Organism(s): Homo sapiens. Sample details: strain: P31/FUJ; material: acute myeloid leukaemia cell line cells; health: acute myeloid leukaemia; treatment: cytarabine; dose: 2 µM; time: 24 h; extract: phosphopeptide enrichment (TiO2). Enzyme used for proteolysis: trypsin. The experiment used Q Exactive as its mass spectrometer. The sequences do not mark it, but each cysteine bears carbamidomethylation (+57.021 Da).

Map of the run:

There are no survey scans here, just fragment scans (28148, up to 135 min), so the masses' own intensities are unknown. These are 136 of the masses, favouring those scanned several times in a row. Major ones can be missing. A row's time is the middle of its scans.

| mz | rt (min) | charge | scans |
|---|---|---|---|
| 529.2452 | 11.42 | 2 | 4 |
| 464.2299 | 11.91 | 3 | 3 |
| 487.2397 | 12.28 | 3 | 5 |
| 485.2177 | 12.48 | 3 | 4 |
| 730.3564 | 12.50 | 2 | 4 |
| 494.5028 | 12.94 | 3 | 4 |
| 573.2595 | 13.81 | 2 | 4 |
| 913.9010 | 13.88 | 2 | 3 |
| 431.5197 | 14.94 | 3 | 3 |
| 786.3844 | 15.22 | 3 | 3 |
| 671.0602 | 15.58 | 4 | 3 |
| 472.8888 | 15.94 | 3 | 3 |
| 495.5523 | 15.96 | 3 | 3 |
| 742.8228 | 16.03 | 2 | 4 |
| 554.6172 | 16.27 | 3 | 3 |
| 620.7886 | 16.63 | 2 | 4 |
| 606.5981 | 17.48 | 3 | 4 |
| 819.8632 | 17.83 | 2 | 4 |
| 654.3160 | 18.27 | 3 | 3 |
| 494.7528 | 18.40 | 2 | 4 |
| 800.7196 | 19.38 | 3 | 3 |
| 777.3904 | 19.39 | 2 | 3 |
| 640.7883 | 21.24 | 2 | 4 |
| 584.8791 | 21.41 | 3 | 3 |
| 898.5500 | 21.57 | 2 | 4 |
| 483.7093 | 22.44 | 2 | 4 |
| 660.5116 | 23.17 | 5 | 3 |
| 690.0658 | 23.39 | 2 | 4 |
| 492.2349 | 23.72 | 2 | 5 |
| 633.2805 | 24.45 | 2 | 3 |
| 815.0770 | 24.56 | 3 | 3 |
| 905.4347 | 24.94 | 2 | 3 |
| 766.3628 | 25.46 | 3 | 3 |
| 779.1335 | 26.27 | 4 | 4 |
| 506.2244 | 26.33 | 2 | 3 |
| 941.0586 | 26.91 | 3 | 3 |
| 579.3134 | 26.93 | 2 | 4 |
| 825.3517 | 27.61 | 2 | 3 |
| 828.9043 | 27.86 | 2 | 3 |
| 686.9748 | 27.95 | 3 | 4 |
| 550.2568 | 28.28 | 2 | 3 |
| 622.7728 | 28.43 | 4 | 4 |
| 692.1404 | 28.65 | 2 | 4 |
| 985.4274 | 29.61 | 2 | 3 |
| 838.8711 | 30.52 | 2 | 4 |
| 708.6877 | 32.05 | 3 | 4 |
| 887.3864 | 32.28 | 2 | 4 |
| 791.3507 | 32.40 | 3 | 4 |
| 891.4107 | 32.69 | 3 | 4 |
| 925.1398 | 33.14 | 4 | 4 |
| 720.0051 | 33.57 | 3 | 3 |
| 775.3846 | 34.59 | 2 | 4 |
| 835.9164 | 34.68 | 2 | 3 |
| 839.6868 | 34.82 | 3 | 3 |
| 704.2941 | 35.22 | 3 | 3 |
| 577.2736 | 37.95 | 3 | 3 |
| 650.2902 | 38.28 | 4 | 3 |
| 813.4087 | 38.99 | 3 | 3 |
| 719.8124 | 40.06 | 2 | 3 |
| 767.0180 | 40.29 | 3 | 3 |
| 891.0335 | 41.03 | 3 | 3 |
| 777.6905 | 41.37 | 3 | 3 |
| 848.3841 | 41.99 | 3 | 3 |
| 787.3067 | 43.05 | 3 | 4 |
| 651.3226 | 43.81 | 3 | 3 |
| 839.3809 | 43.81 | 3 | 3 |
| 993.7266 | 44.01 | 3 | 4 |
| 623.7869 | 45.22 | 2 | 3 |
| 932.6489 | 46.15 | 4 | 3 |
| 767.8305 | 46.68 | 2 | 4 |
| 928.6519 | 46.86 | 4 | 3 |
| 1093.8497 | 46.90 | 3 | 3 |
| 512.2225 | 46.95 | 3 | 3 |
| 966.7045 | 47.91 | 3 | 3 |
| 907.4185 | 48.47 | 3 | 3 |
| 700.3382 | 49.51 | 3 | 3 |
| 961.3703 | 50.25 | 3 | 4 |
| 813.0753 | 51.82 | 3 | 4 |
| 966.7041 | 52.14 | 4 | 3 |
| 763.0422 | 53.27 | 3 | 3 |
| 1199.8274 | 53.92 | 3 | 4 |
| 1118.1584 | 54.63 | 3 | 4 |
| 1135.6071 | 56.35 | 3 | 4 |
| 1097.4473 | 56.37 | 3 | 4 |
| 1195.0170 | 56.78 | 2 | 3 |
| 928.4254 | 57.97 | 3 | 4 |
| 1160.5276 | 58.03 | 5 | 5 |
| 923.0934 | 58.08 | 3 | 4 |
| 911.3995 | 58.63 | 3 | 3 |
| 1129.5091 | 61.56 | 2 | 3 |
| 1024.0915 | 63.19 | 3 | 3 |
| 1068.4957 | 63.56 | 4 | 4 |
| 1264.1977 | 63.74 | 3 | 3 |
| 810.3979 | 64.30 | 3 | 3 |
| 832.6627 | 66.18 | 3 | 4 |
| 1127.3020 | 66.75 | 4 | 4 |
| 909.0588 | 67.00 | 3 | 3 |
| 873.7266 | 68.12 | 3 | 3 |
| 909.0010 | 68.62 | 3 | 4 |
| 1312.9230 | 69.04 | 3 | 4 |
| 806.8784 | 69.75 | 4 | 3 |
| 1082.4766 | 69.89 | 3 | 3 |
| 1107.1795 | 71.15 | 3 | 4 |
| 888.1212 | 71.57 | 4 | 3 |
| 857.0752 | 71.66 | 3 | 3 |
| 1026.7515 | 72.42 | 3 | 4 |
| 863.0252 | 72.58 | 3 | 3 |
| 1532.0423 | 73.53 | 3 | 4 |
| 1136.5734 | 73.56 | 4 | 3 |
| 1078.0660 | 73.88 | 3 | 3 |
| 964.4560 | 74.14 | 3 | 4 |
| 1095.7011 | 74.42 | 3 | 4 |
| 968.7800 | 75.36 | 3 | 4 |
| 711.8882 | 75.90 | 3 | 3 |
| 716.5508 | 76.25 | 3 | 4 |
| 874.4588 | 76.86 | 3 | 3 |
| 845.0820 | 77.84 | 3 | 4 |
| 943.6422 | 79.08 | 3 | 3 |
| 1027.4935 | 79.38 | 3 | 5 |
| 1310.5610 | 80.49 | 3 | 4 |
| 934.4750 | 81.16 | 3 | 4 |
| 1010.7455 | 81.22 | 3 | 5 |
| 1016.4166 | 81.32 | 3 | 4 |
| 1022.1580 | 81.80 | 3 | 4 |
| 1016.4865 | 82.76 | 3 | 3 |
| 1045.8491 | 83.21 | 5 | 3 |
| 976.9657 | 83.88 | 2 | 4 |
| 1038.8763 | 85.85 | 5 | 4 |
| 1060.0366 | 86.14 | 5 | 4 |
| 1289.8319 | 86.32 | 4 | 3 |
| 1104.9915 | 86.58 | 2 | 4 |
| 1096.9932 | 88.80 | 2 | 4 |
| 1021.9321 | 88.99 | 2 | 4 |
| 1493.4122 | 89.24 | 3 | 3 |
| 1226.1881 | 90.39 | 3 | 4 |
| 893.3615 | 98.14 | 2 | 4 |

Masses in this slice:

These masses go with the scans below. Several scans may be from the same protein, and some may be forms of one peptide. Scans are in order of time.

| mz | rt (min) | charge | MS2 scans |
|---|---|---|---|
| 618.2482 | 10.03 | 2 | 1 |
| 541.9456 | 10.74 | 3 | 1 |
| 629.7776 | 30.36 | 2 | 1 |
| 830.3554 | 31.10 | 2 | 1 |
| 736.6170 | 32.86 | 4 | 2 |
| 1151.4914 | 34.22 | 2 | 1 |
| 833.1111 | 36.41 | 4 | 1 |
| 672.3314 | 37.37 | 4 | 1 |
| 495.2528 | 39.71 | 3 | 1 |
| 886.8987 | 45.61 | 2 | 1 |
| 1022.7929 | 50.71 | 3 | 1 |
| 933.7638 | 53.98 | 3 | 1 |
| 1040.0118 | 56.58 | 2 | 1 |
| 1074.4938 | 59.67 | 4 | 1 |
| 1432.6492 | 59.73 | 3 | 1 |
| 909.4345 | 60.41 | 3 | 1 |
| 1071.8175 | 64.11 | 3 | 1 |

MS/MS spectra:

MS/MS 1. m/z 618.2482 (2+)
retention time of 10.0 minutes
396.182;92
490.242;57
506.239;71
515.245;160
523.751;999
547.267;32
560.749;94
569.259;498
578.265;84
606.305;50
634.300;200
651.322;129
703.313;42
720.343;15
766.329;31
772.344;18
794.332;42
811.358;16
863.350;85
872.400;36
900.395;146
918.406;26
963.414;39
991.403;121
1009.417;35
Fragment annotation: 490.242 [b(4)+] | 547.267 [b(5)+ +G] | 634.300 [b(6)+ +S] | 794.332 [b(7)+ +C] | 863.350 [b(8)-H3PO4+] | 991.403 [b(9)-H3PO4+] | 766.329 [a(7)+] | 569.259 [precursor-H3PO4++]
Best candidate: RGFEGSCS[Phospho]QK, 0.98
Source protein: 17S U2 SnRNP complex component HTATSF1 (HTATSF1, O43719)

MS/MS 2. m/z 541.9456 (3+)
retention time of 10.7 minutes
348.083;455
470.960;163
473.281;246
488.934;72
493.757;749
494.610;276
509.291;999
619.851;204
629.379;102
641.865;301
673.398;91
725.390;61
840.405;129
Fragment annotation: 473.281 [y(4)+] | 673.398 [y(6)+ +SL] | 840.405 [y(7)+ +S[Phospho]] | 509.291 [precursor-H3PO4+++]
Best candidate: GRIEAVASS[Phospho]SLQGLR, 0.30; else GRIEAVAS[Phospho]SSLQGLR, 0.25
Too few site-determining ions to place the modification firmly.
Source protein: Nyctalopin (NYX, Q9GZU5), if the peptide is right

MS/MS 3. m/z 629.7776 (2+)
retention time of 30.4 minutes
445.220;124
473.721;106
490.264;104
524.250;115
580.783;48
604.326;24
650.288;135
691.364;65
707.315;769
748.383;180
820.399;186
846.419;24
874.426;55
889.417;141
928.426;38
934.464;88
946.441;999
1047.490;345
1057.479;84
Fragment annotation: 490.264 [y(4)+] | 650.288 [y(5)+ +C] | 707.315 [y(6)+ +G] | 820.399 [y(7)+ +L] | 889.417 [y(8)-H3PO4+] | 445.220 [y(8)-H3PO4++] | 946.441 [y(9)-H3PO4+] | 473.721 [y(9)-H3PO4++] | 1047.490 [y(10)-H3PO4+] | 524.250 [y(10)-H3PO4++] | 580.783 [precursor-H3PO4++]
Best candidate: LTGS[Phospho]LGCSIDR, 0.99
Source protein: Lysosomal-trafficking regulator (LYST, Q99698)

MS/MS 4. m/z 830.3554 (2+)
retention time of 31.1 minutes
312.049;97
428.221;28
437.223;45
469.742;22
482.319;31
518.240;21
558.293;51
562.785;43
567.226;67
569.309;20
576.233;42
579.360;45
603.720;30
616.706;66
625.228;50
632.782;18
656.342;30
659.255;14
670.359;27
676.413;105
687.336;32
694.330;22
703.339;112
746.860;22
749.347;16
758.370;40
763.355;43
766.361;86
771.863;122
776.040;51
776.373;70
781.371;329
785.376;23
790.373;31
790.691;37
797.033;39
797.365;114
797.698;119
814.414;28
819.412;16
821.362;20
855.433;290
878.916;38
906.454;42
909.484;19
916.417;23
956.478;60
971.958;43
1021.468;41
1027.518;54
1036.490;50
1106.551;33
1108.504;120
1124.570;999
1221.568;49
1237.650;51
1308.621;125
Fragment annotation: 569.309 [y(5)+] | 656.342 [y(6)+ +S] | 819.412 [y(7)+ +Y] | 906.454 [y(8)+ +S] | 1021.468 [y(9)+ +D] | 1108.504 [y(10)+ +S] | 1221.568 [y(11)+ +L] | 1308.621 [y(12)+ +S] | 703.339 [y(13)++ +P] | 746.860 [y(14)++ +S] | 694.330 [y(13)-H2O++] | 781.371 [precursor-H3PO4++] | 821.362 [precursor-H2O++]
Best candidate: S[Phospho]SPSLSDSYSHLSGR, 0.85; else SS[Phospho]PSLSDSYSHLSGR, 0.10
Too few site-determining ions to place the modification firmly.
Source protein: GRB10-interacting GYF protein 1 (GIGYF1, O75420)

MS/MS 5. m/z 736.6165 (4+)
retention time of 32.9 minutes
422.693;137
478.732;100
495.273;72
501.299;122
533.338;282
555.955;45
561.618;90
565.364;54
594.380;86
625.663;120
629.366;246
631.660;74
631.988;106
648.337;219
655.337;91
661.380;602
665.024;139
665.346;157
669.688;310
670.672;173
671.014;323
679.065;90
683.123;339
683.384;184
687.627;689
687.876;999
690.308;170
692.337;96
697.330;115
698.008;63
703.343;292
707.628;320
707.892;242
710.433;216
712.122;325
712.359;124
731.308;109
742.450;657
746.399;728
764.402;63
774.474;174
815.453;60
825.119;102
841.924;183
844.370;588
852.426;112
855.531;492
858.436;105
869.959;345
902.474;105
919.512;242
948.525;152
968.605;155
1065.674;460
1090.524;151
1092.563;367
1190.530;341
Fragment annotation: 501.299 [y(5)+] | 629.366 [y(6)+ +Q] | 742.450 [y(7)+ +L] | 855.531 [y(8)+ +I] | 968.605 [y(9)+ +L] | 1065.674 [y(10)+ +P] | 533.338 [y(10)++] | 710.433 [y(13)++ +PEK] | 774.474 [y(14)++ +K] | 679.065 [y(18)+++] | 712.122 [precursor-H3PO4++++]
Best candidate: T[Phospho]RTSS[Phospho]SETEEKKPEKPLILQSLGPK, 0.10; else T[Phospho]RTSSS[Phospho]ETEEKKPEKPLILQSLGPK, 0.10; else T[Phospho]RTS[Phospho]SSETEEKKPEKPLILQSLGPK, 0.10; else TRTSS[Phospho]S[Phospho]ETEEKKPEKPLILQSLGPK, 0.05
Too few site-determining ions to place the modification firmly.
Source protein: CD2-associated protein (CD2AP, Q9Y5K6), if the peptide is right

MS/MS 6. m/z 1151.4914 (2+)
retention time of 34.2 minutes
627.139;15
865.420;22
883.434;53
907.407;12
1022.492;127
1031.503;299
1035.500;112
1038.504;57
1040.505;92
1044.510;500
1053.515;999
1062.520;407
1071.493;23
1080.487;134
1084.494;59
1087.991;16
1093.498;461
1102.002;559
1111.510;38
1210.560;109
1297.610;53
Fragment annotation: 883.434 [y(7)+] | 1210.560 [y(10)+ +PET] | 1297.610 [y(11)+ +S] | 865.420 [y(7)-H2O+] | 907.407 [b(8)-H3PO4+]
Best candidate: KRPTS[Phospho]TSS[Phospho]SPETPEFSTFR, 0.10; else KRPTSTS[Phospho]S[Phospho]SPETPEFSTFR, 0.10; else KRPTST[Phospho]SS[Phospho]SPETPEFSTFR, 0.05; else KRPT[Phospho]STSS[Phospho]SPETPEFSTFR, 0.05
Too few site-determining ions to place the modification firmly.
Source protein: Protein HIDE1 (HIDE1, A8MVS5), if the peptide is right

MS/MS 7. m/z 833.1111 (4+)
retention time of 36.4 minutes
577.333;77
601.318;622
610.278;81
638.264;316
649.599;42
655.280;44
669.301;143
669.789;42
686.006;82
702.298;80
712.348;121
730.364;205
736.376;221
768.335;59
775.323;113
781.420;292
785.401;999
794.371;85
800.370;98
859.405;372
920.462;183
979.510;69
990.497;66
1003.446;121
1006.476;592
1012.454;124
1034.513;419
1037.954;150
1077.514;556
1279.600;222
Fragment annotation: 601.318 [y(5)+] | 730.364 [y(6)+ +E] | 859.405 [y(7)+ +E] | 1006.476 [y(8)+ +F] | 1077.514 [y(9)+ +A] | 638.264 [b(5)+] | 655.280 [b(17)+++] | 775.323 [b(21)+++] | 712.348 [y(6)-H2O+] | 1012.454 [b(19)-H3PO4++] | 610.278 [a(5)+]
Best candidate: HFSEHPS[Phospho]TSKMNAQETATGMAFEEPIDEK, 0.25; else HFSEHPSTS[Phospho]KMNAQETATGMAFEEPIDEK, 0.20; else HFSEHPSTSKMNAQET[Phospho]ATGMAFEEPIDEK, 0.15; else HFSEHPSTSKMNAQETAT[Phospho]GMAFEEPIDEK, 0.15
Too few site-determining ions to place the modification firmly.
Source protein: 17S U2 SnRNP complex component HTATSF1 (HTATSF1, O43719), if the peptide is right

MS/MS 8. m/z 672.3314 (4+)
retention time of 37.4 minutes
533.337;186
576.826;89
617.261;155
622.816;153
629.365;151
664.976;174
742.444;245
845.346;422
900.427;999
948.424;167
Fragment annotation: 629.365 [y(6)+] | 742.444 [y(7)+ +L] | 533.337 [y(10)++ +PLI]
Best candidate: TS[Phospho]SS[Phospho]ETEEKKPEKPLILQSLGPK, 0.10; else TS[Phospho]S[Phospho]SETEEKKPEKPLILQSLGPK, 0.10; else TSS[Phospho]S[Phospho]ETEEKKPEKPLILQSLGPK, 0.05; else TS[Phospho]SSET[Phospho]EEKKPEKPLILQSLGPK, 0.05
Too few site-determining ions to place the modification firmly.
Source protein: CD2-associated protein (CD2AP, Q9Y5K6), if the peptide is right

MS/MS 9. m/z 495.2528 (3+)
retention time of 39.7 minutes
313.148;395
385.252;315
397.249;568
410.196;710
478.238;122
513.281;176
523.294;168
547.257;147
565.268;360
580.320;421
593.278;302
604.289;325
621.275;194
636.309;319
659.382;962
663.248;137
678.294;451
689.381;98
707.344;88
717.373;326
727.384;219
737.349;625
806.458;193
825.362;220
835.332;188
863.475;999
Fragment annotation: 397.249 [y(3)+ +HLK] | 659.382 [y(5)+ +YV] | 806.458 [y(6)+ +F] | 863.475 [y(7)+ +G] | 621.275 [b(5)+] | 678.294 [b(6)+ +G] | 825.362 [b(7)+ +F] | 523.294 [b(5)-H3PO4+] | 580.320 [b(6)-H3PO4+] | 727.384 [b(7)-H3PO4+] | 593.278 [a(5)+] | 513.281 [internal YVHL]
Best candidate: SRS[Phospho]PLGFYVHLK, 0.80; else S[Phospho]RSPLGFYVHLK, 0.10
Too few site-determining ions to place the modification firmly.
Source protein: RNA-binding protein 12B (RBM12B, Q8IXT5)

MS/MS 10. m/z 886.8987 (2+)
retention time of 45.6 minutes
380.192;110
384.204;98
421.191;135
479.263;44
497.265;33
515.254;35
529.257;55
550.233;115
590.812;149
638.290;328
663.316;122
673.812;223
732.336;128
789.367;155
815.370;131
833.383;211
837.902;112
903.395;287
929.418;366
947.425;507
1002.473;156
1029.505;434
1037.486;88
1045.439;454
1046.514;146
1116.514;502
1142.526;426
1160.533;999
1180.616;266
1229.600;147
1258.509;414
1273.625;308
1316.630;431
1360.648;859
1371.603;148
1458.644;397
Fragment annotation: 421.191 [y(3)+ +DMR] | 550.233 [y(4)+ +E] | 663.316 [y(5)+ +L] | 1258.509 [y(10)+] | 1371.603 [y(11)+ +I] | 1458.644 [y(12)+ +S] | 732.336 [y(6)-H3PO4+] | 833.383 [y(7)-H3PO4+] | 947.425 [y(8)-H3PO4+] | 1046.514 [y(9)-H3PO4+] | 1160.533 [y(10)-H3PO4+] | 1273.625 [y(11)-H3PO4+] | 1360.648 [y(12)-H3PO4+] | 497.265 [b(6)-H2O+] | 837.902 [precursor-H3PO4++]
Best candidate: GASVSINVNTS[Phospho]LEDMR, 0.85; else GASVSINVNT[Phospho]SLEDMR, 0.15
Too few site-determining ions to place the modification firmly.
Source protein: Solute carrier family 26 member 6 (SLC26A6, Q9BXS9)

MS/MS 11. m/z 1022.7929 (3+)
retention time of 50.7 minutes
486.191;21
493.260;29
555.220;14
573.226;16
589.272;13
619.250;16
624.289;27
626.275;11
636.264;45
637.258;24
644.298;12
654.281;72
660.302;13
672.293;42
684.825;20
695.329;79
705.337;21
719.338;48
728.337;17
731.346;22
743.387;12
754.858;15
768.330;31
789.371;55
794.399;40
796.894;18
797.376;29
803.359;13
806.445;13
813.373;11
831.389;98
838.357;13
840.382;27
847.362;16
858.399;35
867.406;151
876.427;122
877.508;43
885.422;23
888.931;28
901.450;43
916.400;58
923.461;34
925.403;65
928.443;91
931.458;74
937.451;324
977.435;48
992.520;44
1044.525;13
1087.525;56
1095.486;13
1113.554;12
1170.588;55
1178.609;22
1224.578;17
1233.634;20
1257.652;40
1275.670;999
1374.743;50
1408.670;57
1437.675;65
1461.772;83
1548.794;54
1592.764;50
Fragment annotation: 589.272 [y(7)+] | 660.302 [y(8)+ +A] | 731.346 [y(9)+ +A] | 901.450 [y(11)+ +GL] | 1087.525 [y(12)+ +W] | 1224.578 [y(13)+ +H] | 1408.670 [y(15)+ +PS] | 1592.764 [y(17)+ +PS] | 796.894 [y(17)++] | 977.435 [y(20)++ +PPS[Phospho]] | 644.298 [b(7)+] | 831.389 [y(18)-H3PO4++] | 928.443 [y(20)-H3PO4++] | 626.275 [b(7)-H2O+] | 838.357 [b(9)-H2O+] | 925.403 [b(10)-H2O+] | 1095.486 [b(12)-H2O+]
Best candidate: GDGVLDSPDSGLPPS[Phospho]PSPSHWGLAAGGGGGER, 0.55; else GDGVLDS[Phospho]PDSGLPPSPSPSHWGLAAGGGGGER, 0.20; else GDGVLDSPDS[Phospho]GLPPSPSPSHWGLAAGGGGGER, 0.10
Too few site-determining ions to place the modification firmly.
Source protein: Refilin-B (RFLNB, Q8N5W9)

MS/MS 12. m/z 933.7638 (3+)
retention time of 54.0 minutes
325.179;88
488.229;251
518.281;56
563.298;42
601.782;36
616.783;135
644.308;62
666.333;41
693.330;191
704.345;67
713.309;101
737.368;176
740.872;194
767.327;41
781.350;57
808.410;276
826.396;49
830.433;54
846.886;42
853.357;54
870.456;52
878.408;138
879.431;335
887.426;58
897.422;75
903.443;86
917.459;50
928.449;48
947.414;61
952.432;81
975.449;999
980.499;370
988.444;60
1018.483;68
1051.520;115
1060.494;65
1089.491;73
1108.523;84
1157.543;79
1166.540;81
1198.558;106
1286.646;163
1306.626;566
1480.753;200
Fragment annotation: 666.333 [y(6)+] | 781.350 [y(7)+ +D] | 878.408 [y(8)+ +P] | 975.449 [y(9)+ +P] | 488.229 [y(9)++] | 1286.646 [y(12)+ +PTI] | 1480.753 [y(14)+ +PP] | 740.872 [y(14)++] | 713.309 [b(7)+] | 826.396 [b(8)+ +L] | 897.422 [b(9)+ +A] | 879.431 [b(9)-H2O+]
Best candidate: GSNEDPILAPSGT[Phospho]PPPTIPPDETFGGR, 0.65; else GSNEDPILAPS[Phospho]GTPPPTIPPDETFGGR, 0.25
Too few site-determining ions to place the modification firmly.
Source protein: Proline-, glutamic acid- and leucine-rich protein 1 (PELP1, Q8IZL8)

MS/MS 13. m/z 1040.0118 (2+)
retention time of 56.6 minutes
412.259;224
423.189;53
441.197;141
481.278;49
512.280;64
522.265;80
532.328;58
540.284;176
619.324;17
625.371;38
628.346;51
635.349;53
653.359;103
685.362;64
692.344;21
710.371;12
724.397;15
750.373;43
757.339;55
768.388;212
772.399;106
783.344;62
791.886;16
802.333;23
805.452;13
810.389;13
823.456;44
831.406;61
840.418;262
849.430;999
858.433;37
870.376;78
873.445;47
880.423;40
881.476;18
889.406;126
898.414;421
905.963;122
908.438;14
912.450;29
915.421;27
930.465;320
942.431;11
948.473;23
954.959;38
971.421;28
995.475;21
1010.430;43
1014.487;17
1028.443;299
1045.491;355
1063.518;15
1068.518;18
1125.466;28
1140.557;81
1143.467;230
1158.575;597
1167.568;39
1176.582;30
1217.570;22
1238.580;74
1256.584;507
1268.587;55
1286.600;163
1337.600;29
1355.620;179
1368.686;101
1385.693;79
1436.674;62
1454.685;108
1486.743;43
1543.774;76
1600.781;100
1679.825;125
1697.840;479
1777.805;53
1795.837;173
Fragment annotation: 412.259 [y(4)+] | 783.344 [y(7)+ +GFS[Phospho]] | 870.376 [y(8)+ +S] | 971.421 [y(9)+ +T] | 1028.443 [y(10)+ +G] | 1143.467 [y(11)+ +D] | 1355.620 [y(13)+ +VL] | 1795.837 [y(18)+] | 898.414 [y(18)++] | 954.959 [y(19)++ +L] | 724.397 [b(8)+] | 823.456 [b(9)+ +V] | 481.278 [y(5)-H3PO4+] | 628.346 [y(6)-H3PO4+] | 685.362 [y(7)-H3PO4+] | 772.399 [y(8)-H3PO4+] | 873.445 [y(9)-H3PO4+] | 930.465 [y(10)-H3PO4+] | 1010.430 [y(10)-H2O+] | 1045.491 [y(11)-H3PO4+] | 1125.466 [y(11)-H2O+] | 1158.575 [y(12)-H3PO4+] | 1337.600 [y(13)-H2O+] | 1385.693 [y(14)-H3PO4+] | 1486.743 [y(15)-H3PO4+] | 1543.774 [y(16)-H3PO4+] | 1600.781 [y(17)-H3PO4+] | 1697.840 [y(18)-H3PO4+] | 1777.805 [y(18)-H2O+] | 849.430 [y(18)-H3PO4++] | 889.406 [y(18)-H2O++] | 905.963 [y(19)-H3PO4++] | 805.452 [b(9)-H2O+]
Best candidate: GLLPGGTQVLDGTSGFS[Phospho]PAPK, 0.99
Source protein: Cyclin-L2 (CCNL2, Q96S94)

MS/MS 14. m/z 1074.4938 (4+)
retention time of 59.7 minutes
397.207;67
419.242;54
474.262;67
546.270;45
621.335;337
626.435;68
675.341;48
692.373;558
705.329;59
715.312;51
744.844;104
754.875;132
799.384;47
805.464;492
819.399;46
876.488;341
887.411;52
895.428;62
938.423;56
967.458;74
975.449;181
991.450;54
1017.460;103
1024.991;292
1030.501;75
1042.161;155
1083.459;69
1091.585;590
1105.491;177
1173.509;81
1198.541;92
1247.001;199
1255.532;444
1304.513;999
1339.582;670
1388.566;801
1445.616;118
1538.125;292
Fragment annotation: 474.262 [y(4)+] | 621.335 [y(5)+ +F] | 692.373 [y(6)+ +A] | 805.464 [y(7)+ +I] | 876.488 [y(8)+ +A] | 1091.585 [y(10)+ +SQ] | 705.329 [b(12)++] | 754.875 [b(13)++ +V] | 819.399 [b(14)++ +E] | 1247.001 [b(21)++] | 1304.513 [b(22)++ +D] | 1388.566 [b(24)++ +PA] | 675.341 [y(6)-NH3+] | 1255.532 [b(22)-H3PO4++] | 1339.582 [b(24)-H3PO4++] | 397.207 [internal DPAL]
Best candidate: KKAPEPEEEIEEVEES[Phospho]EDEGEDPALDSLSQAIAFQQAK, 0.90
Source protein: Zinc finger CCHC-type and RNA-binding motif-containing protein 1 (ZCRB1, Q8TBF4)

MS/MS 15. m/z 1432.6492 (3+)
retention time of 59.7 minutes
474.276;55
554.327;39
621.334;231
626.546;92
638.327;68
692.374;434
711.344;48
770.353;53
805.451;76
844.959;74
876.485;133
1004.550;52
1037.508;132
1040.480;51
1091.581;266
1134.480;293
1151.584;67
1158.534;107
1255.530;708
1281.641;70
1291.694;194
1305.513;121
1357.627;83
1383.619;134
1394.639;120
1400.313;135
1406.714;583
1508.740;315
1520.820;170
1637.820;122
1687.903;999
Fragment annotation: 474.276 [y(4)+] | 621.334 [y(5)+ +F] | 692.374 [y(6)+ +A] | 805.451 [y(7)+ +I] | 876.485 [y(8)+ +A] | 1004.550 [y(9)+ +Q] | 1091.581 [y(10)+ +S] | 1291.694 [y(12)+ +SL] | 1406.714 [y(13)+ +D] | 1687.903 [y(16)+ +PAL] | 554.327 [b(5)+] | 1151.584 [b(10)+] | 1508.740 [b(13)+ +EEV] | 1637.820 [b(14)+ +E] | 1394.639 [y(26)-H3PO4++] | 1040.480 [b(18)-H3PO4++] | 1255.530 [b(22)-H3PO4++]
Best candidate: KKAPEPEEEIEEVEES[Phospho]EDEGEDPALDSLSQAIAFQQAK at M+1, 0.90
Source protein: Zinc finger CCHC-type and RNA-binding motif-containing protein 1 (ZCRB1, Q8TBF4)

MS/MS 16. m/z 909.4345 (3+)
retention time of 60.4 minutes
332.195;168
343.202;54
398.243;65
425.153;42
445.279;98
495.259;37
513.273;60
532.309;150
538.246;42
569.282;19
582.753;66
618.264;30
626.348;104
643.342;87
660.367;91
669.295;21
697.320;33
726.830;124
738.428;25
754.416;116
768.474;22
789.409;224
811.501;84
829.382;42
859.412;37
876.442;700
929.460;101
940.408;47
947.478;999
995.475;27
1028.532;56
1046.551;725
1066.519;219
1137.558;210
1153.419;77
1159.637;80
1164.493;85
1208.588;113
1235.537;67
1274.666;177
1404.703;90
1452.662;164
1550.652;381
Fragment annotation: no ion series assigned
Best candidate: unidentified

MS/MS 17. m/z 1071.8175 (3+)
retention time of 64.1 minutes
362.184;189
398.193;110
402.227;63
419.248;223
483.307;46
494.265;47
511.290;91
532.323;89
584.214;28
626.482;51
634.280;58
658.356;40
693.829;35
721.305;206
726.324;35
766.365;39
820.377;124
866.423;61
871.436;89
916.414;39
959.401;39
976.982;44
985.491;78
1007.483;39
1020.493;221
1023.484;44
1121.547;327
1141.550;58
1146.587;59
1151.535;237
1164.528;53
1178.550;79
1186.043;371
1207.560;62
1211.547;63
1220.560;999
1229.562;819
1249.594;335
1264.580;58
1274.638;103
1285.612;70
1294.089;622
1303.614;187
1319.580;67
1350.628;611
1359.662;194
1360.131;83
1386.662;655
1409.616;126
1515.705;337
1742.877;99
Fragment annotation: 634.280 [y(6)+] | 721.305 [y(7)+ +S] | 820.377 [y(8)+ +V] | 1020.493 [y(10)+ +SL] | 1121.547 [y(11)+ +T] | 1249.594 [y(12)+ +Q] | 1386.662 [y(13)+ +H] | 693.829 [y(13)++] | 1515.705 [y(14)+ +E] | 871.436 [y(16)++ +LL] | 985.491 [y(18)++ +LD] | 1151.535 [y(21)++ +CGD] | 511.290 [b(5)+] | 658.356 [b(6)+ +F] | 976.982 [y(18)-NH3++] | 1186.043 [y(22)-H3PO4++] | 1229.562 [y(23)-H3PO4++] | 1359.662 [y(25)-H3PO4++] | 494.265 [b(5)-NH3+]
Best candidate: NPSVIFSS[Phospho]CGDLDLLEHQTSLVSSEDGAR, 0.95; else NPSVIFS[Phospho]SCGDLDLLEHQTSLVSSEDGAR, 0.05
Too few site-determining ions to place the modification firmly.
Source protein: Protein furry homolog (FRY, Q5TBA9)

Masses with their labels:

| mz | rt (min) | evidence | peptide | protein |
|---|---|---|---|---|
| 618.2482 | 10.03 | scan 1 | RGFEGSCS[Phospho]QK | HTATSF1 |
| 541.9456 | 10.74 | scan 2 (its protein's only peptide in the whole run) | GRIEAVASS[Phospho]SLQGLR (only a guess) | NYX, if the peptide is right (rests on one peptide) |
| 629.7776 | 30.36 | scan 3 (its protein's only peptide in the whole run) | LTGS[Phospho]LGCSIDR | LYST (rests on one peptide) |
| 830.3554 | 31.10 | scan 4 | S[Phospho]SPSLSDSYSHLSGR (site uncertain) | GIGYF1 |
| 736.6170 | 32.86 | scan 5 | T[Phospho]RTSS[Phospho]SETEEKKPEKPLILQSLGPK (only a guess) | CD2AP, if the peptide is right |
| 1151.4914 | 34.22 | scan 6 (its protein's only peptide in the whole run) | KRPTS[Phospho]TSS[Phospho]SPETPEFSTFR (only a guess) | HIDE1, if the peptide is right (rests on one peptide) |
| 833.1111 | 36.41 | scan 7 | HFSEHPS[Phospho]TSKMNAQETATGMAFEEPIDEK (only a guess) | HTATSF1, if the peptide is right |
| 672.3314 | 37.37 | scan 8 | TS[Phospho]SS[Phospho]ETEEKKPEKPLILQSLGPK (only a guess) | CD2AP, if the peptide is right |
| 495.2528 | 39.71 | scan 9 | SRS[Phospho]PLGFYVHLK (site uncertain) | RBM12B |
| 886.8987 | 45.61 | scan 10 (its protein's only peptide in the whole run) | GASVSINVNTS[Phospho]LEDMR (site uncertain) | SLC26A6 (rests on one peptide) |
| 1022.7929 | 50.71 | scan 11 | GDGVLDSPDSGLPPS[Phospho]PSPSHWGLAAGGGGGER (site uncertain) | RFLNB |
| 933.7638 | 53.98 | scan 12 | GSNEDPILAPSGT[Phospho]PPPTIPPDETFGGR (site uncertain) | PELP1 |
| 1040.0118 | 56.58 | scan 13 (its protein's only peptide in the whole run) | GLLPGGTQVLDGTSGFS[Phospho]PAPK | CCNL2 (rests on one peptide) |
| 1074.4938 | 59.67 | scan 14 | KKAPEPEEEIEEVEES[Phospho]EDEGEDPALDSLSQAIAFQQAK | ZCRB1 |
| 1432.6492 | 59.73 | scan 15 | KKAPEPEEEIEEVEES[Phospho]EDEGEDPALDSLSQAIAFQQAK at M+1 | ZCRB1 |
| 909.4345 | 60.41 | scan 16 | unknown | - |
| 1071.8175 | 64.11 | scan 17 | NPSVIFSS[Phospho]CGDLDLLEHQTSLVSSEDGAR (site uncertain) | FRY |